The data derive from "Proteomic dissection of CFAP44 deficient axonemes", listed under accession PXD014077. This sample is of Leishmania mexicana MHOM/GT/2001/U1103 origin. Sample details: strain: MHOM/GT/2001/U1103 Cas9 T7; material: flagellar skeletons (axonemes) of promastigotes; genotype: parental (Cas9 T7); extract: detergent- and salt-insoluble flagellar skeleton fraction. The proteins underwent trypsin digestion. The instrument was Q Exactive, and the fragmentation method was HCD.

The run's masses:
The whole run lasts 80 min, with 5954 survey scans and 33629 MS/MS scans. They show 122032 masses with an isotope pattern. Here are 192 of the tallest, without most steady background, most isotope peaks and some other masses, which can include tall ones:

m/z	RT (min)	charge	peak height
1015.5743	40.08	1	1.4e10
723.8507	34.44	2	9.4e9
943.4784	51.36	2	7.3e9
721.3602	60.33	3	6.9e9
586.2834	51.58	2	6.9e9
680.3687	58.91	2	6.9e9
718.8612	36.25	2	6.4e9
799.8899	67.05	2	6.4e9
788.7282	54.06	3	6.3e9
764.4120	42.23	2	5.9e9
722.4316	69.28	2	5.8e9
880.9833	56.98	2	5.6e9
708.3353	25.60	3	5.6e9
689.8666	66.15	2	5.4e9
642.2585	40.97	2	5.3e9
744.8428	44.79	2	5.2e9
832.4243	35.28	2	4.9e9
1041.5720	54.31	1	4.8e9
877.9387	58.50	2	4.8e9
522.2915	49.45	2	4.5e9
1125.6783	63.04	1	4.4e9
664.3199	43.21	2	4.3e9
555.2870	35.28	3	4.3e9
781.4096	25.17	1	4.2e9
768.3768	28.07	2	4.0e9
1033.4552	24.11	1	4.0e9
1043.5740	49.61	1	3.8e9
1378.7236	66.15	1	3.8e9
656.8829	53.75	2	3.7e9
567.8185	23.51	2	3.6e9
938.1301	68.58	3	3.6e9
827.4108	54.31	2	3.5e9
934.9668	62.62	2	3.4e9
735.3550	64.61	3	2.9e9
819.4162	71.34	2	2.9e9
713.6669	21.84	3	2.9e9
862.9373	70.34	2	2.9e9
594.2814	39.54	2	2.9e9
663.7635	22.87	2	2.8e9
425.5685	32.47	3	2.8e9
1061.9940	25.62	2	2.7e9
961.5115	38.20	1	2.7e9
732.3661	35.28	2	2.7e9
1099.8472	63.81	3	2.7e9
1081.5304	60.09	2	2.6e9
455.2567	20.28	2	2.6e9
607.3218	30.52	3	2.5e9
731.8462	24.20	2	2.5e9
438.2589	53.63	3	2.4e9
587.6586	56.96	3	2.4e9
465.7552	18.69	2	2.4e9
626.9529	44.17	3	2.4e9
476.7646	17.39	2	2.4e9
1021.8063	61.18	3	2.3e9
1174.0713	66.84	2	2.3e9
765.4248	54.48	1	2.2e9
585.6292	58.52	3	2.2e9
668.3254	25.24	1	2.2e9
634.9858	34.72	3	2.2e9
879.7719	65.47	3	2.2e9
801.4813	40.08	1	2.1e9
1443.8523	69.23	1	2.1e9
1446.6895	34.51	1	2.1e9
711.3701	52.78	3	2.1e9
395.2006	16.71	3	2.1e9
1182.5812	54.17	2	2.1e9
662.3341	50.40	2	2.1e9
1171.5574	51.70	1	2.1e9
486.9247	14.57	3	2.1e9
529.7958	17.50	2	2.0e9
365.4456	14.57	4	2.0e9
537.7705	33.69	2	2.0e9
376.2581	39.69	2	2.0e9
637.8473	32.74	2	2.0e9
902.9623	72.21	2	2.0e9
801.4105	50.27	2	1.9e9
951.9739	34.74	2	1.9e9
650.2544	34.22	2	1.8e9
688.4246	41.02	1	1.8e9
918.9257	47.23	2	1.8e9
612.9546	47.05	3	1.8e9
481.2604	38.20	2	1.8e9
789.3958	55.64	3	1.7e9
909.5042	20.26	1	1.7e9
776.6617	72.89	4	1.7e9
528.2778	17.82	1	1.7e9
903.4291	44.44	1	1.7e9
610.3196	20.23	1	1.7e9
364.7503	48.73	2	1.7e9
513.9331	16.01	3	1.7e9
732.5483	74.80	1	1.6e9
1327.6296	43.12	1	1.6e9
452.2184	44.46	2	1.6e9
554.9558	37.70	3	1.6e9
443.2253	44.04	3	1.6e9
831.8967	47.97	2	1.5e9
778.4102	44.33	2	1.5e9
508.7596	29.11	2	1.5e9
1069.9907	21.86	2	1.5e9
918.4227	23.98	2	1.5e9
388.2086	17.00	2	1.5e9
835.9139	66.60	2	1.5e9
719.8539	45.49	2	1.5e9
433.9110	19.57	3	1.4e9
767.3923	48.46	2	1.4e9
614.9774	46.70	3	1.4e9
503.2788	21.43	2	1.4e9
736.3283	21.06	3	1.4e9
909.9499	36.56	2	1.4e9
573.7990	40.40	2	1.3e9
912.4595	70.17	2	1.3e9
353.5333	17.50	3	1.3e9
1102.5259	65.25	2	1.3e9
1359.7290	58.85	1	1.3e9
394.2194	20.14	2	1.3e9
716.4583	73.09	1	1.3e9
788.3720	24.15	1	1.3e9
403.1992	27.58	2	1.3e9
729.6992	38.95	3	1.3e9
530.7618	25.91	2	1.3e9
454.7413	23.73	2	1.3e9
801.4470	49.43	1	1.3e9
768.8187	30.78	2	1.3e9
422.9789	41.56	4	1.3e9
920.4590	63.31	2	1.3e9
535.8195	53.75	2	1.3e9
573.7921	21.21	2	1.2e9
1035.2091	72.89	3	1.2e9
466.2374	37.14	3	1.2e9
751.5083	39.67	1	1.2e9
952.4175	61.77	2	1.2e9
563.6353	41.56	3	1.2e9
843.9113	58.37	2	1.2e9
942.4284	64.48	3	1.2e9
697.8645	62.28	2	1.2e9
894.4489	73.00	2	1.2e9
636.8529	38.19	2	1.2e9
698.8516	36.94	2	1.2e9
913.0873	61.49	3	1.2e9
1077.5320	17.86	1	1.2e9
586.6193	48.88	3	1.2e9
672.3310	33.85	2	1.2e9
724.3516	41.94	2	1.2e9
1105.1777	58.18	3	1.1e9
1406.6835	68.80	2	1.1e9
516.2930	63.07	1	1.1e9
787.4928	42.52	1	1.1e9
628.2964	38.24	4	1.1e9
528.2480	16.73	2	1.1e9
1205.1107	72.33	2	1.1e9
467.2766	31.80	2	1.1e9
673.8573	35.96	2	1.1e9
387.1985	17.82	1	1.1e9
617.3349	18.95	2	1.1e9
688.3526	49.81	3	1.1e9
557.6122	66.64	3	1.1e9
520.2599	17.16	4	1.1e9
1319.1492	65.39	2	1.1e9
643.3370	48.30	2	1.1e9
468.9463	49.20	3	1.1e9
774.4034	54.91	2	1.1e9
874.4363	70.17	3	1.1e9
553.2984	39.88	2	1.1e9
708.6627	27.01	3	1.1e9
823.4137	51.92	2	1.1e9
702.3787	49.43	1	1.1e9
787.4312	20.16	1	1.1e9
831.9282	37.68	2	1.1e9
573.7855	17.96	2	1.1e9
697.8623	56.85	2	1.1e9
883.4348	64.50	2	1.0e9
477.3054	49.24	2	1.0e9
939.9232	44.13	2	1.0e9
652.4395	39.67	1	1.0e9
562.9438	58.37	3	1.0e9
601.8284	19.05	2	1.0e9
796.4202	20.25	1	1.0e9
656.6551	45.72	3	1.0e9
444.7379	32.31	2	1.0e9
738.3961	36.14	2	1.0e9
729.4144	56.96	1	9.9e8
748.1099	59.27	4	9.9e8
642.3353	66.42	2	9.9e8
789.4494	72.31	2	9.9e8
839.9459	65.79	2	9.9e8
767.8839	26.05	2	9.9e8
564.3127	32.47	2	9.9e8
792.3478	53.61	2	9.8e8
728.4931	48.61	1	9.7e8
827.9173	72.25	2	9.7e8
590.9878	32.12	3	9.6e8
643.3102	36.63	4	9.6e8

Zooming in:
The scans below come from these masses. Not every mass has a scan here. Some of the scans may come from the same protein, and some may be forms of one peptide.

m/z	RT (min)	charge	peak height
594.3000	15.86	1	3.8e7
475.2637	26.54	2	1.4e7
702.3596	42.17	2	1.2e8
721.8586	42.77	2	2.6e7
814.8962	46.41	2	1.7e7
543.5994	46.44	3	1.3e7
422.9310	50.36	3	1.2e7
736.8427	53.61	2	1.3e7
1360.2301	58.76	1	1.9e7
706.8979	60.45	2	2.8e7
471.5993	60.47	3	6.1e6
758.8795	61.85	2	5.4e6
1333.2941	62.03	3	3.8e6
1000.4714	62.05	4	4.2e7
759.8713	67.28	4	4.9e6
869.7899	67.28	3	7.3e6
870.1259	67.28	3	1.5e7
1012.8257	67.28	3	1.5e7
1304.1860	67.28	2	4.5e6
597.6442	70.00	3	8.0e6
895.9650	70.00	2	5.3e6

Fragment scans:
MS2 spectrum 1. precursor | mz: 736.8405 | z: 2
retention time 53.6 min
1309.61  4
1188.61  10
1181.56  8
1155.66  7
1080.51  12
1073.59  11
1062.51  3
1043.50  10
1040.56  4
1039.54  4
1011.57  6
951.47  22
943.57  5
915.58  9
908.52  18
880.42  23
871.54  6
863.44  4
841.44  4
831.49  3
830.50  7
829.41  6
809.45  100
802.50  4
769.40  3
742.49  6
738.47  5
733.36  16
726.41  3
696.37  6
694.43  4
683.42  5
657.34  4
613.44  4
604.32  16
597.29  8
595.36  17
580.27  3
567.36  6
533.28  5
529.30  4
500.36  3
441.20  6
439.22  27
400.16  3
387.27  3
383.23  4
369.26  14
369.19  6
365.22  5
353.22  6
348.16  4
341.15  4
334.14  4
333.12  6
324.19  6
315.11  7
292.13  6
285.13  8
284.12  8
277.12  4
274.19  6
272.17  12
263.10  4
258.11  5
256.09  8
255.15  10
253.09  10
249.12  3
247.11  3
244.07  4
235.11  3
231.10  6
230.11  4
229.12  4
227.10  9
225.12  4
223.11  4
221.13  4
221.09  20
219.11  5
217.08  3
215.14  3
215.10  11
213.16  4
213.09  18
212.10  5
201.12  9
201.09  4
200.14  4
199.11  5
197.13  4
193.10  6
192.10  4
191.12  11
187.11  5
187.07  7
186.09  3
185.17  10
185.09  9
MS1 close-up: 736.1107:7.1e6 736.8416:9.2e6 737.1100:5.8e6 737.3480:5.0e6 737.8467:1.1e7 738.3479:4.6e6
Annotated peaks: 272.17 y2+ +PR, 533.28 y4+ +FN, 604.32 y5+ +A, 733.36 y6+ +E, 880.42 y7+ +F, 951.47 y8+ +A, 1080.51 y9+ +E, 1181.56 y10+ +T, 1309.61 y12+ +GA, 221.09 b2+ +YG, 292.13 b3+ +A, 255.15 y2-NH3+, 369.19 y3-NH3+, 1062.51 y9-H2O+, 193.10 a2+, 212.10 int(GAT-H2O), 230.11 int(GAT), 348.16 int(EAF)
Sequence: YGATEAFEAFNPR 90%
From: Cilia- and flagella-associated protein 61 N-terminal domain-containing protein (LMXM_26_0650, E9AY44)

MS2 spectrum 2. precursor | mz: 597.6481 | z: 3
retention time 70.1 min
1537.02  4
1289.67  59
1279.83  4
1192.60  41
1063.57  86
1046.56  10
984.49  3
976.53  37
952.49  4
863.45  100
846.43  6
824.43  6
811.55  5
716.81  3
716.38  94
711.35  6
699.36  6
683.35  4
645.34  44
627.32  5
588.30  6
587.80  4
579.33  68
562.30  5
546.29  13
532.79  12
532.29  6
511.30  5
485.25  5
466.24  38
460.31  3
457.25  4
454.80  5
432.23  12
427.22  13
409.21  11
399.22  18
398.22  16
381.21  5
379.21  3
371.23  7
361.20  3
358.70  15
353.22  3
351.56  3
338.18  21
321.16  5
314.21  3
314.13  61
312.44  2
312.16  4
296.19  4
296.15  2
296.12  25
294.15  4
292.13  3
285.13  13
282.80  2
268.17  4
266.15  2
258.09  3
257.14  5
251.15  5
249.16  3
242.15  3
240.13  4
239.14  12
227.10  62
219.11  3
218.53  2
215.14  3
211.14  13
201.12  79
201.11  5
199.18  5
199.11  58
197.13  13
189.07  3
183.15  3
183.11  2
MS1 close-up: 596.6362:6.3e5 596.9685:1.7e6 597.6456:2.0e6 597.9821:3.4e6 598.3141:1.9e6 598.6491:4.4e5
Annotated peaks: 338.18 y2+ +YR, 466.24 y3+ +Q, 579.33 y4+ +L, 716.38 y5+ +H, 358.70 y5++, 863.45 y6+ +F, 432.23 y6++, 976.53 y7+ +L, 1063.57 y8+ +S, 532.29 y8++, 1192.60 y9+ +E, 1289.67 y10+ +P, 645.34 y10++, 201.12 b2+ +SL, 314.21 b3+ +I, 371.23 b4+ +G, 321.16 y2-NH3+, 562.30 y4-NH3+, 699.36 y5-NH3+, 846.43 y6-NH3+, 587.80 y9-H2O++, 183.11 b2-H2O+, 296.19 b3-H2O+, 353.22 b4-H2O+, 189.07 int(GM), 199.11 int(PE-CO), 227.10 int(PE), 242.15 int(LQ), 251.15 int(HL), 285.13 int(FH), 292.13 int(QY), 296.12 int(PES-H2O), 314.13 int(PES), 379.21 int(HLQ), 398.22 int(LFH), 427.22 int(PESL), 485.25 int(SLFH), 511.30 int(LFHL), 711.35 int(PESLFH)
Sequence: SLIGMPESLFHLQYR 99%
From: Cilia- and flagella-associated protein 61 N-terminal domain-containing protein (LMXM_26_0650, E9AY44)

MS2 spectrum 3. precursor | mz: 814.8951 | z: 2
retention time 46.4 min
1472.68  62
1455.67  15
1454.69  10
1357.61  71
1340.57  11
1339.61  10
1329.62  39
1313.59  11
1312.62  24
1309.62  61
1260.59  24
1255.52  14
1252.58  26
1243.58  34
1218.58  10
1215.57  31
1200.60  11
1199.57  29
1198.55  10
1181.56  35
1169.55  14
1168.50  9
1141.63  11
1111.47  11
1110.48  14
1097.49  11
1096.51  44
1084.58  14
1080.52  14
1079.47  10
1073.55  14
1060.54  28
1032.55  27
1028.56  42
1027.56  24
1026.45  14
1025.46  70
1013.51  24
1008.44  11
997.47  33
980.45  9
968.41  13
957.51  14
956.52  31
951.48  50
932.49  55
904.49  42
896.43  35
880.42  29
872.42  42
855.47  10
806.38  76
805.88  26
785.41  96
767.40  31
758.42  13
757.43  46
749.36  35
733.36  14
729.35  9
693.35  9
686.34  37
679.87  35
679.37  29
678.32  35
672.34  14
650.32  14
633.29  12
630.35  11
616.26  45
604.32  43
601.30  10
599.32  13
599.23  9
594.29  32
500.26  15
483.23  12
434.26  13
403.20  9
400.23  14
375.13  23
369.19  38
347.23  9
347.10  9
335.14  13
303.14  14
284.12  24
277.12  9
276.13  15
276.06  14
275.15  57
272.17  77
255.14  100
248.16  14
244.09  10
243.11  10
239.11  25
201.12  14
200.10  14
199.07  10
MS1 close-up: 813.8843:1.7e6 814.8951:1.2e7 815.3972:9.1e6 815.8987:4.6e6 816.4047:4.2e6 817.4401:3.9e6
Compared with scan 1, this peptide measures about 156.11 Da heavier. Shared peaks include scan 1's y2+, y5+, y6+, y7+, y8+, y9+, y10+ and y12+.
Annotated peaks: 272.17 y2+ +PR, 604.32 y5+ +AFN, 733.36 y6+ +E, 880.42 y7+ +F, 951.48 y8+ +A, 1080.52 y9+ +E, 1181.56 y10+ +T, 1252.58 y11+ +A, 1309.62 y12+ +G, 1472.68 y13+ +Y, 678.32 b6+, 749.36 b7+ +A, 896.43 b8+ +F, 1025.46 b9+ +E, 1096.51 b10+ +A, 1243.58 b11+ +F, 1357.61 b12+ +N, 255.14 y2-NH3+, 369.19 y3-NH3+, 303.14 b2-NH3+, 1008.44 b9-NH3+, 1079.47 b10-NH3+, 1339.61 b12-H2O+, 650.32 a6+, 997.47 a9+, 1215.57 a11+, 1329.62 a12+, 805.88 parent-H2O++, 806.38 parent-NH3++, 277.12 int(FE)
Sequence: RYGATEAFEAFNPR 99%
From: Cilia- and flagella-associated protein 61 N-terminal domain-containing protein (LMXM_26_0650, E9AY44)
Another precursor seems to contribute: EVRVDSVFQQSEAC[+57.0215]DVC[+57.0215]SVTK (3+, m/z 815.05): 248.16 y2+, 347.23 y3+, 434.26 y4+, 594.29 y5+, 686.34 b6+, 785.41 b7+, 1060.54 b9+, 1168.50 y10+, 1255.52 y11+

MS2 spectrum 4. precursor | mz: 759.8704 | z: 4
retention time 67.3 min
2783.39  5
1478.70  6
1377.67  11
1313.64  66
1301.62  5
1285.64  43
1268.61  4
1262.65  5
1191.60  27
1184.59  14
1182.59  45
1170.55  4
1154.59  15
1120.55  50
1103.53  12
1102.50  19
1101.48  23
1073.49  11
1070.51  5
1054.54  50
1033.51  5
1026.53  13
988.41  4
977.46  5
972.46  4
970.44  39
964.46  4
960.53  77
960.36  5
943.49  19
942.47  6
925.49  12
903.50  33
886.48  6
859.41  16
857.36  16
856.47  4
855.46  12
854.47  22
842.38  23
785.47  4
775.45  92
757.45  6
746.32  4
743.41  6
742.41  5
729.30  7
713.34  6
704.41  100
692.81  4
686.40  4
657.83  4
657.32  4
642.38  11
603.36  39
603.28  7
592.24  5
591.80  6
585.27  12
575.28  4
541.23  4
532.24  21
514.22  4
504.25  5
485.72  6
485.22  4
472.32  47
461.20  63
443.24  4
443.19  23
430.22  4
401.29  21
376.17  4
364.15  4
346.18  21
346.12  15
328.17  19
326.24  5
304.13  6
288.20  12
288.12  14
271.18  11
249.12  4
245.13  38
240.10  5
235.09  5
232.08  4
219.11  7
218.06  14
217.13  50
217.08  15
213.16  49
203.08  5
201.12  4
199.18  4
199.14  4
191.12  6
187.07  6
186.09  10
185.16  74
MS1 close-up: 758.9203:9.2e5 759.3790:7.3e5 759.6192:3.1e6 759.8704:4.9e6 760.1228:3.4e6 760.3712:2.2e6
Annotated peaks: 288.20 y2+ +LR, 401.29 y3+ +L, 472.32 y4+ +A, 603.36 y5+ +M, 704.41 y6+ +T, 775.45 y7+ +A, 903.50 y8+ +Q, 960.53 y9+ +G, 1120.55 y10+ +C[+57.0215], 1191.60 y11+ +A, 1262.65 y12+ +A, 1377.67 y13+ +D, 1478.70 y14+ +T, 213.16 b2+ +LV, 326.24 b3+ +L, 642.38 b5+ +C[+57.0215]R, 854.47 b7+ +PD, 925.49 b8+ +A, 1054.54 b9+ +E, 1182.59 b10+ +Q, 591.80 b10++, 1313.64 b11+ +M, 657.32 b11++, 271.18 y2-NH3+, 686.40 y6-H2O+, 757.45 y7-H2O+, 886.48 y8-NH3+, 443.24 y8-H2O++, 1103.53 y10-NH3+, 185.16 a2+, 1285.64 a11+, 186.09 int(GQ), 187.07 int(DA), 203.08 int(MA), 217.08 int(TD), 217.13 int(PF-CO), 218.06 int(C[+57.0215]G), 232.08 int(AC[+57.0215]), 245.13 int(PF), 249.12 int(FT), 288.12 int(TDA), 304.13 int(ATM), 328.17 int(PFT-H2O), 346.12 int(C[+57.0215]GQ), 346.18 int(PFT), 364.15 int(FTD), 376.17 int(MPF), 430.22 int(LC[+57.0215]R), 461.20 int(PFTD), 532.24 int(PFTDA), 541.23 int(PDAEQ), 603.28 int(PFTDAA)
Sequence: LVLC[+57.0215]RPDAEQMPFTDAAC[+57.0215]GQATMALLR at M+1 99%
From: Cilia- and flagella-associated protein 61 N-terminal domain-containing protein (LMXM_26_0650, E9AY44)

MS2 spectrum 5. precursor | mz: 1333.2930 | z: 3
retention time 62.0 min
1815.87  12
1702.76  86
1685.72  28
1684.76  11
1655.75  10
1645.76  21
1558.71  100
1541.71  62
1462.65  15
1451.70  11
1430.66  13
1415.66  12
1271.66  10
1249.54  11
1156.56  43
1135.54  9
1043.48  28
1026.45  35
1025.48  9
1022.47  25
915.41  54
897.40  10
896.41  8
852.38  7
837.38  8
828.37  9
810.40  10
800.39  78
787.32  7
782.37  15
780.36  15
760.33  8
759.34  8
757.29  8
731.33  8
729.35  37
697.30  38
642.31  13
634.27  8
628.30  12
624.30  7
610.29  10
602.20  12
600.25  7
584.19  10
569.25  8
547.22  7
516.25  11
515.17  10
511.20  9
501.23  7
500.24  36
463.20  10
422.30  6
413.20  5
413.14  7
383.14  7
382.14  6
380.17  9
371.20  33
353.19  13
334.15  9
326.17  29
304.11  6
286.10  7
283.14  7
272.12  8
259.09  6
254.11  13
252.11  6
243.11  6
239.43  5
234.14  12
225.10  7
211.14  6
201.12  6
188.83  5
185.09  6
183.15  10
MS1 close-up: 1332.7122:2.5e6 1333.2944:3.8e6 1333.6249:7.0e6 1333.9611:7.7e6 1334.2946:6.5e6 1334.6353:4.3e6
Annotated peaks: 234.14 y2+ +SK, 371.20 y3+ +H, 500.24 y4+ +E, 628.30 y5+ +Q, 729.35 y6+ +T, 800.39 y7+ +A, 915.41 y8+ +D, 1043.48 y9+ +Q, 1156.56 y10+ +L, 731.33 y13++ +SSM, 1558.71 y14+ +P, 1645.76 y15+ +S, 1702.76 y16+ +G, 1815.87 y17+ +I, 304.11 b3+ +STD, 1541.71 b14+, 353.19 y3-H2O+, 610.29 y5-H2O+, 782.37 y7-H2O+, 897.40 y8-H2O+, 1025.48 y9-H2O+, 1026.45 y9-NH3+, 1684.76 y16-H2O+, 1685.72 y16-NH3+, 286.10 b3-H2O+, 515.17 b5-NH3+, 602.20 b6-NH3+, 828.37 b8-NH3+, 183.15 int(PL-CO), 185.09 int(SP), 201.12 int(SL), 211.14 int(PL), 225.10 int(HS), 252.11 int(HN), 254.11 int(SPS-H2O), 272.12 int(SPS), 326.17 int(PLD), 380.17 int(HNQ), 516.25 int(PSSML)
Sequence: STDNNSLLSVMHNQPLDSSAAIGSPSSMLQDATQEHSK 90%
From: Cilia- and flagella-associated protein 61 N-terminal domain-containing protein (LMXM_26_0650, E9AY44)

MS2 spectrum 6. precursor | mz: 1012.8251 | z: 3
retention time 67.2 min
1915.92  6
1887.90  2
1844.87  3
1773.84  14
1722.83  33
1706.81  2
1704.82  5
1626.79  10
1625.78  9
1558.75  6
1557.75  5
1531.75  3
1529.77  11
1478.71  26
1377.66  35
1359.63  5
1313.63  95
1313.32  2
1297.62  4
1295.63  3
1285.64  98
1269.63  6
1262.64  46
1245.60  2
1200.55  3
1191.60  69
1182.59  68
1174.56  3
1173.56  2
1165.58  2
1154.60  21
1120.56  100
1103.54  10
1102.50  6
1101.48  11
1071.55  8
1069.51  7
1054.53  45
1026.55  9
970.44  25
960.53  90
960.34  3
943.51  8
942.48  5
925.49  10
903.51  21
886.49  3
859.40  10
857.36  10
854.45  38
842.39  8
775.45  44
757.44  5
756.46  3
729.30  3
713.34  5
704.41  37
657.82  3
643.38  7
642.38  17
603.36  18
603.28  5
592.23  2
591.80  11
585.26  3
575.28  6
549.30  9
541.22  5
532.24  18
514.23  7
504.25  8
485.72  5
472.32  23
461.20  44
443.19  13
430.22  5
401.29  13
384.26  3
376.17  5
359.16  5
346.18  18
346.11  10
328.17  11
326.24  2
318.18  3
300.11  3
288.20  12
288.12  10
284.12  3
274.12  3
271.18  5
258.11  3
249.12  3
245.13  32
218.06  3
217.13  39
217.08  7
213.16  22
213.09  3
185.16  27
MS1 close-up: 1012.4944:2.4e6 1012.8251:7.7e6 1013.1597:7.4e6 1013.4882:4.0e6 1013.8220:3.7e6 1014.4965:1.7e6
Annotated peaks: 288.20 y2+ +LR, 401.29 y3+ +L, 472.32 y4+ +A, 603.36 y5+ +M, 704.41 y6+ +T, 775.45 y7+ +A, 903.51 y8+ +Q, 960.53 y9+ +G, 1120.56 y10+ +C[+57.0215], 1191.60 y11+ +A, 1262.64 y12+ +A, 1377.66 y13+ +D, 1478.71 y14+ +T, 1625.78 y15+ +F, 1722.83 y16+ +P, 213.16 b2+ +LV, 326.24 b3+ +L, 854.45 b7+, 925.49 b8+ +A, 1054.53 b9+ +E, 1182.59 b10+ +Q, 591.80 b10++, 1313.63 b11+ +M, 1557.75 b13+ +PF, 1773.84 b15+ +TD, 1844.87 b16+ +A, 1915.92 b17+ +A, 271.18 y2-NH3+, 384.26 y3-NH3+, 757.44 y7-H2O+, 943.51 y9-NH3+, 1103.54 y10-NH3+, 1174.56 y11-NH3+, 1245.60 y12-NH3+, 1704.82 y16-H2O+, 1295.63 b11-H2O+, 185.16 a2+, 1026.55 a9+, 1154.60 a10+, 1285.64 a11+, 1529.77 a13+, 1887.90 a17+, 213.09 int(PD), 217.08 int(TD), 217.13 int(PF-CO), 218.06 int(C[+57.0215]G), 245.13 int(PF), 249.12 int(FT), 258.11 int(EQ), 274.12 int(LC[+57.0215]), 284.12 int(PDA), 288.12 int(TDA), 328.17 int(PFT-H2O), 346.18 int(PFT), 359.16 int(TDAA), 376.17 int(MPF), 430.22 int(LC[+57.0215]R), 461.20 int(PFTD), 532.24 int(PFTDA), 541.22 int(PDAEQ), 603.28 int(PFTDAA), 1558.75 b13+ isotope, 1626.79 y15+ isotope
Sequence: LVLC[+57.0215]RPDAEQMPFTDAAC[+57.0215]GQATMALLR at M+1 99%
From: Cilia- and flagella-associated protein 61 N-terminal domain-containing protein (LMXM_26_0650, E9AY44)

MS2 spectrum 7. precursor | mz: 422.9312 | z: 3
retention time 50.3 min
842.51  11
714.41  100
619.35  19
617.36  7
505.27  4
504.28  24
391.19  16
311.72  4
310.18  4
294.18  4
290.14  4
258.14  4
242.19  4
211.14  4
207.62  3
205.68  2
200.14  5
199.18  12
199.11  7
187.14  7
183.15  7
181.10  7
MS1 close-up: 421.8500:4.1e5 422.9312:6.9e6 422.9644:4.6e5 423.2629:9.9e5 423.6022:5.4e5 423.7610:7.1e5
Annotated peaks: 290.14 y2+ +DR, 391.19 y3+ +T, 504.28 y4+ +L, 617.36 y5+ +L, 714.41 y6+ +P, 842.51 y7+ +K, 211.14 b2+ +LP, 294.18 b3-H2O+, 183.15 a2+, 181.10 int(PT-H2O), 199.11 int(PT), 242.19 int(LK)
Sequence: LPTLKPLLTDR 99%
From: Cilia- and flagella-associated protein 61 N-terminal domain-containing protein (LMXM_26_0650, E9AY44)

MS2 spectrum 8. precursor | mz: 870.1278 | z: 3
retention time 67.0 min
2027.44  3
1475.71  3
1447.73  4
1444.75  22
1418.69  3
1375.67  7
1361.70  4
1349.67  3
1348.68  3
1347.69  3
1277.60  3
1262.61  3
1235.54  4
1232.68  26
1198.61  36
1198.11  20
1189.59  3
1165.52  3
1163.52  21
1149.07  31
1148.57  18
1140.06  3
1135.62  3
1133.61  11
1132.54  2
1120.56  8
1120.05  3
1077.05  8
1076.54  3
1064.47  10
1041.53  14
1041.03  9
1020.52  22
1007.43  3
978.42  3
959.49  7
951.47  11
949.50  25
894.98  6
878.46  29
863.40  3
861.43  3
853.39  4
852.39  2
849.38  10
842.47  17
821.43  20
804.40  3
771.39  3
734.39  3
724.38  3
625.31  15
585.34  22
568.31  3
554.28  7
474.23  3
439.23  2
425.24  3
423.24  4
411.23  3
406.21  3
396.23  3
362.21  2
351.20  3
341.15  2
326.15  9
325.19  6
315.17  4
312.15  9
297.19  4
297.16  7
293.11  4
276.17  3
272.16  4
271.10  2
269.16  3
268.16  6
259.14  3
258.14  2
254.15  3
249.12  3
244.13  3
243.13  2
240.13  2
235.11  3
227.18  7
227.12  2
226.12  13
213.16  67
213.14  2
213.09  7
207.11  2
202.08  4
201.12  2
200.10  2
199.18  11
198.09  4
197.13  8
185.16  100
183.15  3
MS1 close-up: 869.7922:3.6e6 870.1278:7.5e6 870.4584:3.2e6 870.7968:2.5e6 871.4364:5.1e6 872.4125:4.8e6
Annotated peaks: 276.17 y2+ +TR, 423.24 y3+ +F, 554.28 y4+ +M, 625.31 y5+ +A, 724.38 y6+ +V, 821.43 y7+ +P, 878.46 y8+ +G, 949.50 y9+ +A, 1020.52 y10+ +A, 1133.61 y11+ +L, 1232.68 y12+ +V, 1347.69 y13+ +D, 1444.75 y14+ +P, 894.98 y17++ +TSR, 959.49 y18++ +E, 1041.03 y19++ +Y, 1076.54 y20++ +A, 1120.05 y21++ +S, 1148.57 y22++ +G, 1198.11 y23++ +V, 213.16 b2+ +VI, 1375.67 b13+, 259.14 y2-NH3+, 406.21 y3-NH3+, 804.40 y7-NH3+, 861.43 y8-NH3+, 1140.06 y22-NH3++, 1189.59 y23-NH3++, 185.16 a2+, 197.13 int(PV), 200.10 int(AAG), 207.11 int(AY-CO), 213.09 int(PD), 226.12 int(AGP), 235.11 int(AY), 244.13 int(VGS), 249.12 int(FT), 254.15 int(GPV), 268.16 int(PVA), 293.11 int(YE), 297.16 int(AAGP), 312.15 int(PDV), 315.17 int(VGSA), 325.19 int(AGPV), 425.24 int(PDVL), 474.23 int(ETSR), 1041.53 y19++ isotope, 1120.56 y21++ isotope, 1149.07 y22++ isotope, 1198.61 y23++ isotope, 1348.68 y13+ isotope
Sequence: VIVGSAYETSRPDVLAAGPVAMFTR at M+1 99%
From: Cilia- and flagella-associated protein 61 N-terminal domain-containing protein (LMXM_26_0650, E9AY44)

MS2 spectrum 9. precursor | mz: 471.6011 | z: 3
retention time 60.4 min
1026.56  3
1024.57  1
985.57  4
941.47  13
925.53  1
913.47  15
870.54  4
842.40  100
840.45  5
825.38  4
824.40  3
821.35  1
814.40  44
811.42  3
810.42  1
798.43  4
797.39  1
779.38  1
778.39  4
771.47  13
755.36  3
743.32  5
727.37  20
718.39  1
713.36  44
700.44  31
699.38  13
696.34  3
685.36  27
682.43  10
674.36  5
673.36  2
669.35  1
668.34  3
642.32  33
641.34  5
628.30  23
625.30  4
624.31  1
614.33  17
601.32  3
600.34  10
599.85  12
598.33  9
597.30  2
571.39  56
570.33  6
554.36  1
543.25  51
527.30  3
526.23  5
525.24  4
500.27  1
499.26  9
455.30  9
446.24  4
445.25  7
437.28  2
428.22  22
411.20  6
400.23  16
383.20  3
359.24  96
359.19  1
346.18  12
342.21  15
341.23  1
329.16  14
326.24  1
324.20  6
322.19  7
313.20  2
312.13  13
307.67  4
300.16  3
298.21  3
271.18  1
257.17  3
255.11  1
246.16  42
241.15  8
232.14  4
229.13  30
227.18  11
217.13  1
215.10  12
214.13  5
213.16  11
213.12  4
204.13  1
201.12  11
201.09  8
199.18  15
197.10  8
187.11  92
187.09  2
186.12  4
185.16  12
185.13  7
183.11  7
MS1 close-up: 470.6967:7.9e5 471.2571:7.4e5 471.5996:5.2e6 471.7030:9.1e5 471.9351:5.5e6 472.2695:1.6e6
Annotated peaks: 246.16 y2+ +AR, 359.24 y3+ +L, 571.39 y5+ +VL, 700.44 y6+ +E, 771.47 y7+ +A, 870.54 y8+ +V, 985.57 y9+ +D, 599.85 y11++ +GR, 215.10 b2+ +DV, 428.22 b4+ +GR, 543.25 b5+ +D, 642.32 b6+ +V, 713.36 b7+ +A, 842.40 b8+ +E, 941.47 b9+ +V, 229.13 y2-NH3+, 341.23 y3-H2O+, 342.21 y3-NH3+, 455.30 y4-NH3+, 554.36 y5-NH3+, 682.43 y6-H2O+, 411.20 b4-NH3+, 525.24 b5-H2O+, 526.23 b5-NH3+, 624.31 b6-H2O+, 625.30 b6-NH3+, 825.38 b8-NH3+, 187.11 a2+, 400.23 a4+, 614.33 a6+, 685.36 a7+, 814.40 a8+, 913.47 a9+, 185.13 int(LA), 185.16 int(VL-CO), 199.18 int(LL-CO), 201.09 int(AE), 213.16 int(VL), 214.13 int(GR), 227.18 int(LL), 298.21 int(LLA), 300.16 int(VAE), 313.20 int(VGR), 326.24 int(VLL), 329.16 int(GRD)
Sequence: DVGRDVAEVLLAR 99%
From: Cilia- and flagella-associated protein 61 N-terminal domain-containing protein (LMXM_26_0650, E9AY44)

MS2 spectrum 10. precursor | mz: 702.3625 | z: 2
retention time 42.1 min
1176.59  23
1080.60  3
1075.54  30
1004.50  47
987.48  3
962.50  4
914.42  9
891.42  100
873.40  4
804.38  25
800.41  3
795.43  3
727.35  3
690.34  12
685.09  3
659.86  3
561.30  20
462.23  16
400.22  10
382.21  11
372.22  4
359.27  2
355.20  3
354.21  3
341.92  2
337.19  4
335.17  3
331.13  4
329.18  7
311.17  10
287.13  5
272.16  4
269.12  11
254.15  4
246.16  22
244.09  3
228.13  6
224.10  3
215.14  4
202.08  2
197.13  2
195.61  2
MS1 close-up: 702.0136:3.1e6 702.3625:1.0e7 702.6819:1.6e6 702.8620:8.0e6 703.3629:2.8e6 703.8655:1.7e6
Annotated peaks: 246.16 y2+ +AR, 462.23 y4+ +SE, 561.30 y5+ +V, 690.34 y6+ +E, 804.38 y7+ +N, 891.42 y8+ +S, 1004.50 y9+ +L, 1075.54 y10+ +A, 1176.59 y11+ +T, 228.13 b3+ +GGI, 329.18 b4+ +T, 400.22 b5+ +A, 873.40 y8-H2O+, 987.48 y9-NH3+, 311.17 b4-H2O+, 382.21 b5-H2O+, 197.13 int(IT-H2O), 202.08 int(SN), 215.14 int(IT), 244.09 int(NE), 254.15 int(GIT-H2O), 272.16 int(GIT), 331.13 int(SNE)
Sequence: GGITALSNEVSEAR 99%
From: Cilia- and flagella-associated protein 61 N-terminal domain-containing protein (LMXM_26_0650, E9AY44)

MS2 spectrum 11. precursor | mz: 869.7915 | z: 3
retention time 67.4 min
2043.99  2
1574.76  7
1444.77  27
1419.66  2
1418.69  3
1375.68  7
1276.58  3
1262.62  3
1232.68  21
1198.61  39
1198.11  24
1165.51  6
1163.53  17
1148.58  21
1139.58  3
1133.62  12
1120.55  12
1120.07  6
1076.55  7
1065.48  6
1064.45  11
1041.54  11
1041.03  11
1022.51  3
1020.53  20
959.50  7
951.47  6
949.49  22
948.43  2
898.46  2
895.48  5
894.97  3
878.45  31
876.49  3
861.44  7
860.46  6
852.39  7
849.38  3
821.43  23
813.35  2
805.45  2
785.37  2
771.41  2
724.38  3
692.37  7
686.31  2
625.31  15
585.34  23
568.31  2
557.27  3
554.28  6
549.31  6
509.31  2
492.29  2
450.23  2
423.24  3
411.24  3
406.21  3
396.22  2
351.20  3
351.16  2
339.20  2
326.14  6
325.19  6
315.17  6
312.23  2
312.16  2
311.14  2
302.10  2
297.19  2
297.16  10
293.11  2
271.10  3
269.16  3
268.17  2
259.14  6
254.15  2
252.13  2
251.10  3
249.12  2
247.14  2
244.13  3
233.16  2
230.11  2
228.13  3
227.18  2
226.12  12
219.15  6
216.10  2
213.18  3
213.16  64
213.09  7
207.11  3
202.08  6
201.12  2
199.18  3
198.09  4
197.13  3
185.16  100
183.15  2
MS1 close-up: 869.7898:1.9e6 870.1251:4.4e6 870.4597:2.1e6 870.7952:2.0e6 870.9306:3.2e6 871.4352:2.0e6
Annotated peaks: 423.24 y3+ +FTR, 554.28 y4+ +M, 625.31 y5+ +A, 724.38 y6+ +V, 821.43 y7+ +P, 878.45 y8+ +G, 949.49 y9+ +A, 1020.53 y10+ +A, 1133.62 y11+ +L, 1232.68 y12+ +V, 1444.77 y14+ +PD, 894.97 y17++ +TSR, 959.50 y18++ +E, 1041.03 y19++ +Y, 1076.55 y20++ +A, 1120.07 y21++ +S, 1148.58 y22++ +G, 1198.11 y23++ +V, 213.16 b2+ +VI, 312.23 b3+ +V, 1375.68 b13+, 259.14 y2-NH3+, 406.21 y3-NH3+, 1139.58 y22-H2O++, 509.31 b6-H2O+, 185.16 a2+, 197.13 int(PV), 198.09 int(GSA-H2O), 213.09 int(PD), 216.10 int(GSA), 226.12 int(AGP), 244.13 int(VGS), 249.12 int(FT), 254.15 int(GPV), 268.17 int(PVA), 293.11 int(YE), 297.16 int(AAGP), 312.16 int(PDV), 315.17 int(VGSA), 325.19 int(AGPV), 895.48 y17++ isotope, 1198.61 y23++ isotope
Sequence: VIVGSAYETSRPDVLAAGPVAMFTR 99%
From: Cilia- and flagella-associated protein 61 N-terminal domain-containing protein (LMXM_26_0650, E9AY44)

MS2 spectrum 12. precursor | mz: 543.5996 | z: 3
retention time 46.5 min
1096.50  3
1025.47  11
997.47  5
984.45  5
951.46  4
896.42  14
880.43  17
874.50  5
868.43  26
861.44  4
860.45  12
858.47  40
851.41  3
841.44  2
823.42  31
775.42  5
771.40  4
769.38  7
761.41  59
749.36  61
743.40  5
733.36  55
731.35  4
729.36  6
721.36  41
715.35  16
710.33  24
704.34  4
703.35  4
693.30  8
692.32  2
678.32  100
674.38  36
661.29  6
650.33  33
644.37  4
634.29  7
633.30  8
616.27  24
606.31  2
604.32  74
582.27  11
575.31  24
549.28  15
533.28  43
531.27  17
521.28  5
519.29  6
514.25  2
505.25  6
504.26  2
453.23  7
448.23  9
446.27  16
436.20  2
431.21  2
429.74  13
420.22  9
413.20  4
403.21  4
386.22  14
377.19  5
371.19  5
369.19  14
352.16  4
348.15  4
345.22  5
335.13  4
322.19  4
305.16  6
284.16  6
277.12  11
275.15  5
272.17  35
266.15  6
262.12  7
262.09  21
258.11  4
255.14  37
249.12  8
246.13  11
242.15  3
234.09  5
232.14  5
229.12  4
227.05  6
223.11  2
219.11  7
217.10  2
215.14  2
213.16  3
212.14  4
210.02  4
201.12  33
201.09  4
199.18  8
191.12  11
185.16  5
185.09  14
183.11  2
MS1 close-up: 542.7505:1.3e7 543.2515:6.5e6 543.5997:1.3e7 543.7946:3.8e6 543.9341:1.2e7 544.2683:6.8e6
Same neutral mass as scan 3, in a different charge state and at about the same time. Shared peaks include scan 3's b8+, b9+, b10+, y2+, y5+, y6+, y7+ and y8+.
Annotated peaks: 272.17 y2+ +PR, 386.22 y3+ +N, 533.28 y4+ +F, 604.32 y5+ +A, 733.36 y6+ +E, 880.43 y7+ +F, 951.46 y8+ +A, 377.19 b3+ +RYG, 448.23 b4+ +A, 549.28 b5+ +T, 678.32 b6+ +E, 749.36 b7+ +A, 896.42 b8+ +F, 1025.47 b9+ +E, 1096.50 b10+ +A, 255.14 y2-NH3+, 369.19 y3-NH3+, 715.35 y6-H2O+, 431.21 b4-NH3+, 531.27 b5-H2O+, 661.29 b6-NH3+, 731.35 b7-H2O+, 521.28 a5+, 650.33 a6+, 721.36 a7+, 868.43 a8+, 997.47 a9+, 191.12 int(AF-CO), 201.09 int(EA), 219.11 int(AF), 249.12 int(FE-CO), 262.12 int(FN), 277.12 int(FE), 348.15 int(EAF)
Sequence: RYGATEAFEAFNPR 99%
From: Cilia- and flagella-associated protein 61 N-terminal domain-containing protein (LMXM_26_0650, E9AY44)
Another precursor seems to contribute: DLPSVETLGR (2+, m/z 543.79): 229.12 b2+, 232.14 y2+, 345.22 y3+, 413.20 b4+, 446.27 y4+, 575.31 y5+, 674.38 y6+, 761.41 y7+, 858.47 y8+

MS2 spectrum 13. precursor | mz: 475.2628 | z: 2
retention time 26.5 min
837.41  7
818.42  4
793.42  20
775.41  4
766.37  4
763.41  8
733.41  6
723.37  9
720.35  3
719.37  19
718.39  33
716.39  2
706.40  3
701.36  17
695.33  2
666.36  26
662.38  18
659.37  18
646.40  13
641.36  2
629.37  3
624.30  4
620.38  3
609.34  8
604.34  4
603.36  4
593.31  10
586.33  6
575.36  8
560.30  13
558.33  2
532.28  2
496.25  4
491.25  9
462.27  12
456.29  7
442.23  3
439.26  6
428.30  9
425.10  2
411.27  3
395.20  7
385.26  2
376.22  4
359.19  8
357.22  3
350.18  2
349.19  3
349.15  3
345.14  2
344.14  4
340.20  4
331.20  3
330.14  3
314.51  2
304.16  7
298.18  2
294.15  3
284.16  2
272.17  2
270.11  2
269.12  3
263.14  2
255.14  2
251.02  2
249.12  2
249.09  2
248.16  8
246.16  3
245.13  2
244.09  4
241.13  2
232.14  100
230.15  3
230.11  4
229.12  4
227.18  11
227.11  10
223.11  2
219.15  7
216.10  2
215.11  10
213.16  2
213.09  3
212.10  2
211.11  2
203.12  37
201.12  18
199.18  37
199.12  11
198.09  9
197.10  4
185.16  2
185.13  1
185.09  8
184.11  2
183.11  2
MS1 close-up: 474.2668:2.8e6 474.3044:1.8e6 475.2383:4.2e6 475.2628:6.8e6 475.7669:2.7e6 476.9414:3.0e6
Annotated peaks: 232.14 y2+ +GR, 593.31 y5+ +VFD, 706.40 y6+ +I, 793.42 y7+ +S, 357.22 b3+ +RSI, 456.29 b4+ +V, 603.36 b5+ +F, 718.39 b6+ +D, 775.41 b7+ +G, 215.11 y2-NH3+, 330.14 y3-NH3+, 227.11 b2-NH3+, 340.20 b3-NH3+, 439.26 b4-NH3+, 586.33 b5-NH3+, 701.36 b6-NH3+, 428.30 a4+
Sequence: RSIVFDGR 99%
From: Cilia- and flagella-associated protein 61 N-terminal domain-containing protein (LMXM_26_0650, E9AY44)

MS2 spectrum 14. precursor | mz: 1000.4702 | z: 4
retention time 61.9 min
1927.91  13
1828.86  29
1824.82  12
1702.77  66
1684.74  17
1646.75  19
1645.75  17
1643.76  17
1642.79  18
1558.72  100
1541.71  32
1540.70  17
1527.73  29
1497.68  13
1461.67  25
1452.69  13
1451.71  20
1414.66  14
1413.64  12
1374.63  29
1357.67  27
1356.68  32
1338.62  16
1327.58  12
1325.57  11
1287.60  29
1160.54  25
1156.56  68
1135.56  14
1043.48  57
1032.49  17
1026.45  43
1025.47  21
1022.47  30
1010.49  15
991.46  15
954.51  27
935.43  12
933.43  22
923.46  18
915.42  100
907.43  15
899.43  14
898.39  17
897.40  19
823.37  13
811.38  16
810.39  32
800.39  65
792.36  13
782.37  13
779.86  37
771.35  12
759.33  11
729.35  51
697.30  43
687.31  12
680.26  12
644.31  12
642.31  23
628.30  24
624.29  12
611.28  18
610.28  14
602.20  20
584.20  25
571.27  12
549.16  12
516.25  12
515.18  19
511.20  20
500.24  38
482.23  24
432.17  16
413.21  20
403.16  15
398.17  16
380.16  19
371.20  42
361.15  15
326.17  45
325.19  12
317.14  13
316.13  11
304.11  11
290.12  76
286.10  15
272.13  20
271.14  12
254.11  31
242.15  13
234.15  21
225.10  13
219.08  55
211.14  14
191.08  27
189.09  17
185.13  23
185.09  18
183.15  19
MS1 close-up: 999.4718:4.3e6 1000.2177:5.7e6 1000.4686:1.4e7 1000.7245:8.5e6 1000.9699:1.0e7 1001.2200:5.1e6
Annotated peaks: 234.15 y2+ +SK, 371.20 y3+ +H, 500.24 y4+ +E, 628.30 y5+ +Q, 729.35 y6+ +T, 800.39 y7+ +A, 915.42 y8+ +D, 1043.48 y9+ +Q, 1156.56 y10+ +L, 1287.60 y11+ +M, 644.31 y11++, 1374.63 y12+ +S, 1461.67 y13+ +S, 1558.72 y14+ +P, 779.86 y14++, 1645.75 y15+ +S, 823.37 y15++, 1702.77 y16+ +G, 189.09 b2+ +ST, 304.11 b3+ +D, 1413.64 b13+, 1541.71 b14+ +Q, 771.35 b14++, 482.23 y4-H2O+, 611.28 y5-NH3+, 782.37 y7-H2O+, 897.40 y8-H2O+, 898.39 y8-NH3+, 1025.47 y9-H2O+, 1026.45 y9-NH3+, 1540.70 y14-H2O+, 1684.74 y16-H2O+, 899.43 y17-H2O++, 935.43 y18-NH3++, 286.10 b3-H2O+, 515.18 b5-NH3+, 602.20 b6-NH3+, 811.38 b15-NH3++, 183.15 int(PL-CO), 185.09 int(SP), 185.13 int(AI), 191.08 int(SM-CO), 211.14 int(PL), 219.08 int(SM), 225.10 int(HS), 242.15 int(LQ), 254.11 int(SPS-H2O), 272.13 int(SPS), 317.14 int(SSAA), 326.17 int(PLD), 380.16 int(HNQ), 403.16 int(PSSM), 413.21 int(PLDS), 511.20 int(MHNQ), 516.25 int(PSSML), 571.27 int(PLDSSA), 1646.75 y15+ isotope
Sequence: STDNNSLLSVMHNQPLDSSAAIGSPSSMLQDATQEHSK at M+1 98%
From: Cilia- and flagella-associated protein 61 N-terminal domain-containing protein (LMXM_26_0650, E9AY44)

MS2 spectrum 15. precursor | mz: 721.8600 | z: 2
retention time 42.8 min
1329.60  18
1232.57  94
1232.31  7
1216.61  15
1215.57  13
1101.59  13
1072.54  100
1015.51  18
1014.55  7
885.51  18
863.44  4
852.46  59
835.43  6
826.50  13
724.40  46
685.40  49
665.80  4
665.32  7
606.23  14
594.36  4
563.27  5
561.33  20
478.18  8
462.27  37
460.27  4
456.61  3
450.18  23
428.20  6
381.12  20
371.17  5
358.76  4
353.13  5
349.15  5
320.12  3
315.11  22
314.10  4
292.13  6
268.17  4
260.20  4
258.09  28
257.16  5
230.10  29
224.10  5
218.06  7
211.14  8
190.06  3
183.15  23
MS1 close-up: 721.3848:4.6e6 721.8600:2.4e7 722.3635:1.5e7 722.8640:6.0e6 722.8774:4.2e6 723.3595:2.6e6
Annotated peaks: 462.27 y4+, 561.33 y5+ +V, 724.40 y6+ +Y, 852.46 y7+ +Q, 1015.51 y8+ +Y, 1072.54 y9+ +G, 1232.57 y10+ +C[+57.0215], 665.32 y11++ +P, 211.14 b2+ +LP, 371.17 b3+ +C[+57.0215], 428.20 b4+ +G, 257.16 y2-NH3+, 835.43 y7-NH3+, 183.15 a2+, 190.06 int(C[+57.0215]G-CO), 218.06 int(C[+57.0215]G), 230.10 int(PC[+57.0215]-CO), 258.09 int(PC[+57.0215]), 292.13 int(YQ), 315.11 int(PC[+57.0215]G), 349.15 int(GYQ), 381.12 int(C[+57.0215]GY), 478.18 int(PC[+57.0215]GY), 606.23 int(PC[+57.0215]GYQ)
Sequence: LPC[+57.0215]GYQYVSTVR 99%
From: Cilia- and flagella-associated protein 61 N-terminal domain-containing protein (LMXM_26_0650, E9AY44)
Another precursor seems to contribute: GAVDSESIPLNVSR (2+, m/z 722.38): 685.40 y6+, 885.51 y8+, 1014.55 y9+, 1101.59 y10+, 1216.61 y11+

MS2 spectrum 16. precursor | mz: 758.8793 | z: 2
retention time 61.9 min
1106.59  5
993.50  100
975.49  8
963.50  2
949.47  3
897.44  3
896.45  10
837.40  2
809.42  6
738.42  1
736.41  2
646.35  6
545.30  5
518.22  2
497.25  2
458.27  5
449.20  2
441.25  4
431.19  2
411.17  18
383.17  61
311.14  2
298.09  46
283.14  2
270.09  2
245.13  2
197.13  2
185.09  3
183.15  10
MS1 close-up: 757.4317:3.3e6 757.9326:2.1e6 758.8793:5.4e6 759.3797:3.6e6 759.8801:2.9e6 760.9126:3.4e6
Annotated peaks: 458.27 y4+, 545.30 y5+ +S, 646.35 y6+ +T, 809.42 y7+ +Y, 896.45 y8+ +S, 993.50 y9+ +P, 497.25 y9++, 1106.59 y10+ +L, 298.09 b3+ +C[+39.9949]GP, 411.17 b4+ +I, 245.13 y2-NH3+, 441.25 y4-NH3+, 975.49 y9-H2O+, 270.09 a3+, 383.17 a4+, 185.09 int(PS), 197.13 int(PV), 449.20 int(PSYT)
Sequence: C[+39.9949]GPILPSYTSPVSR 70%
From: Cilia- and flagella-associated protein 61 N-terminal domain-containing protein (LMXM_26_0650, E9AY44), if the peptide is right

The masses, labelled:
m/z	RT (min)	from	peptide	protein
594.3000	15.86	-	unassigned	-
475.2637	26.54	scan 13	RSIVFDGR	Cilia- and flagella-associated protein 61 N-terminal domain-containing protein (E9AY44)
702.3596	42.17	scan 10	GGITALSNEVSEAR	Cilia- and flagella-associated protein 61 N-terminal domain-containing protein (E9AY44)
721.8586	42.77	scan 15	LPC[+57.0215]GYQYVSTVR	Cilia- and flagella-associated protein 61 N-terminal domain-containing protein (E9AY44)
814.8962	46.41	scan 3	RYGATEAFEAFNPR	Cilia- and flagella-associated protein 61 N-terminal domain-containing protein (E9AY44)
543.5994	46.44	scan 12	RYGATEAFEAFNPR	Cilia- and flagella-associated protein 61 N-terminal domain-containing protein (E9AY44)
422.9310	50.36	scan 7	LPTLKPLLTDR	Cilia- and flagella-associated protein 61 N-terminal domain-containing protein (E9AY44)
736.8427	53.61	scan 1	YGATEAFEAFNPR	Cilia- and flagella-associated protein 61 N-terminal domain-containing protein (E9AY44)
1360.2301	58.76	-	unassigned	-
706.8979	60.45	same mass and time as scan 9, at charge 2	DVGRDVAEVLLAR	Cilia- and flagella-associated protein 61 N-terminal domain-containing protein (E9AY44)
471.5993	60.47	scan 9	DVGRDVAEVLLAR	Cilia- and flagella-associated protein 61 N-terminal domain-containing protein (E9AY44)
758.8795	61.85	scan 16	C[+39.9949]GPILPSYTSPVSR (uncertain)	Cilia- and flagella-associated protein 61 N-terminal domain-containing protein (E9AY44), if the peptide is right
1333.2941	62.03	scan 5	STDNNSLLSVMHNQPLDSSAAIGSPSSMLQDATQEHSK	Cilia- and flagella-associated protein 61 N-terminal domain-containing protein (E9AY44)
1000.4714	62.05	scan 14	STDNNSLLSVMHNQPLDSSAAIGSPSSMLQDATQEHSK at M+1	Cilia- and flagella-associated protein 61 N-terminal domain-containing protein (E9AY44)
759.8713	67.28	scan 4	LVLC[+57.0215]RPDAEQMPFTDAAC[+57.0215]GQATMALLR at M+1	Cilia- and flagella-associated protein 61 N-terminal domain-containing protein (E9AY44)
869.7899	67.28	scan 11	VIVGSAYETSRPDVLAAGPVAMFTR	Cilia- and flagella-associated protein 61 N-terminal domain-containing protein (E9AY44)
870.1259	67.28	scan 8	VIVGSAYETSRPDVLAAGPVAMFTR at M+1	Cilia- and flagella-associated protein 61 N-terminal domain-containing protein (E9AY44)
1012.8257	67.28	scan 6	LVLC[+57.0215]RPDAEQMPFTDAAC[+57.0215]GQATMALLR at M+1	Cilia- and flagella-associated protein 61 N-terminal domain-containing protein (E9AY44)
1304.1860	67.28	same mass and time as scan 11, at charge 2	VIVGSAYETSRPDVLAAGPVAMFTR	Cilia- and flagella-associated protein 61 N-terminal domain-containing protein (E9AY44)
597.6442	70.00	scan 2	SLIGMPESLFHLQYR	Cilia- and flagella-associated protein 61 N-terminal domain-containing protein (E9AY44)
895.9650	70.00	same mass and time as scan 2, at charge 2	SLIGMPESLFHLQYR	Cilia- and flagella-associated protein 61 N-terminal domain-containing protein (E9AY44)

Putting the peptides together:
- Scans 1, 2, 3, 4, 5, 6, 7, 8, 9, 10, 11, 12, 13, 14 and 15: 11 peptides of Cilia- and flagella-associated protein 61 N-terminal domain-containing protein (LMXM_26_0650, E9AY44). These scans cover residues 911-924, 969-995, 1061-1120, 1145-1182, 1200-1211, 1289-1303 and 1355-1365 of its 1457 residues. Scan 16 may belong here too.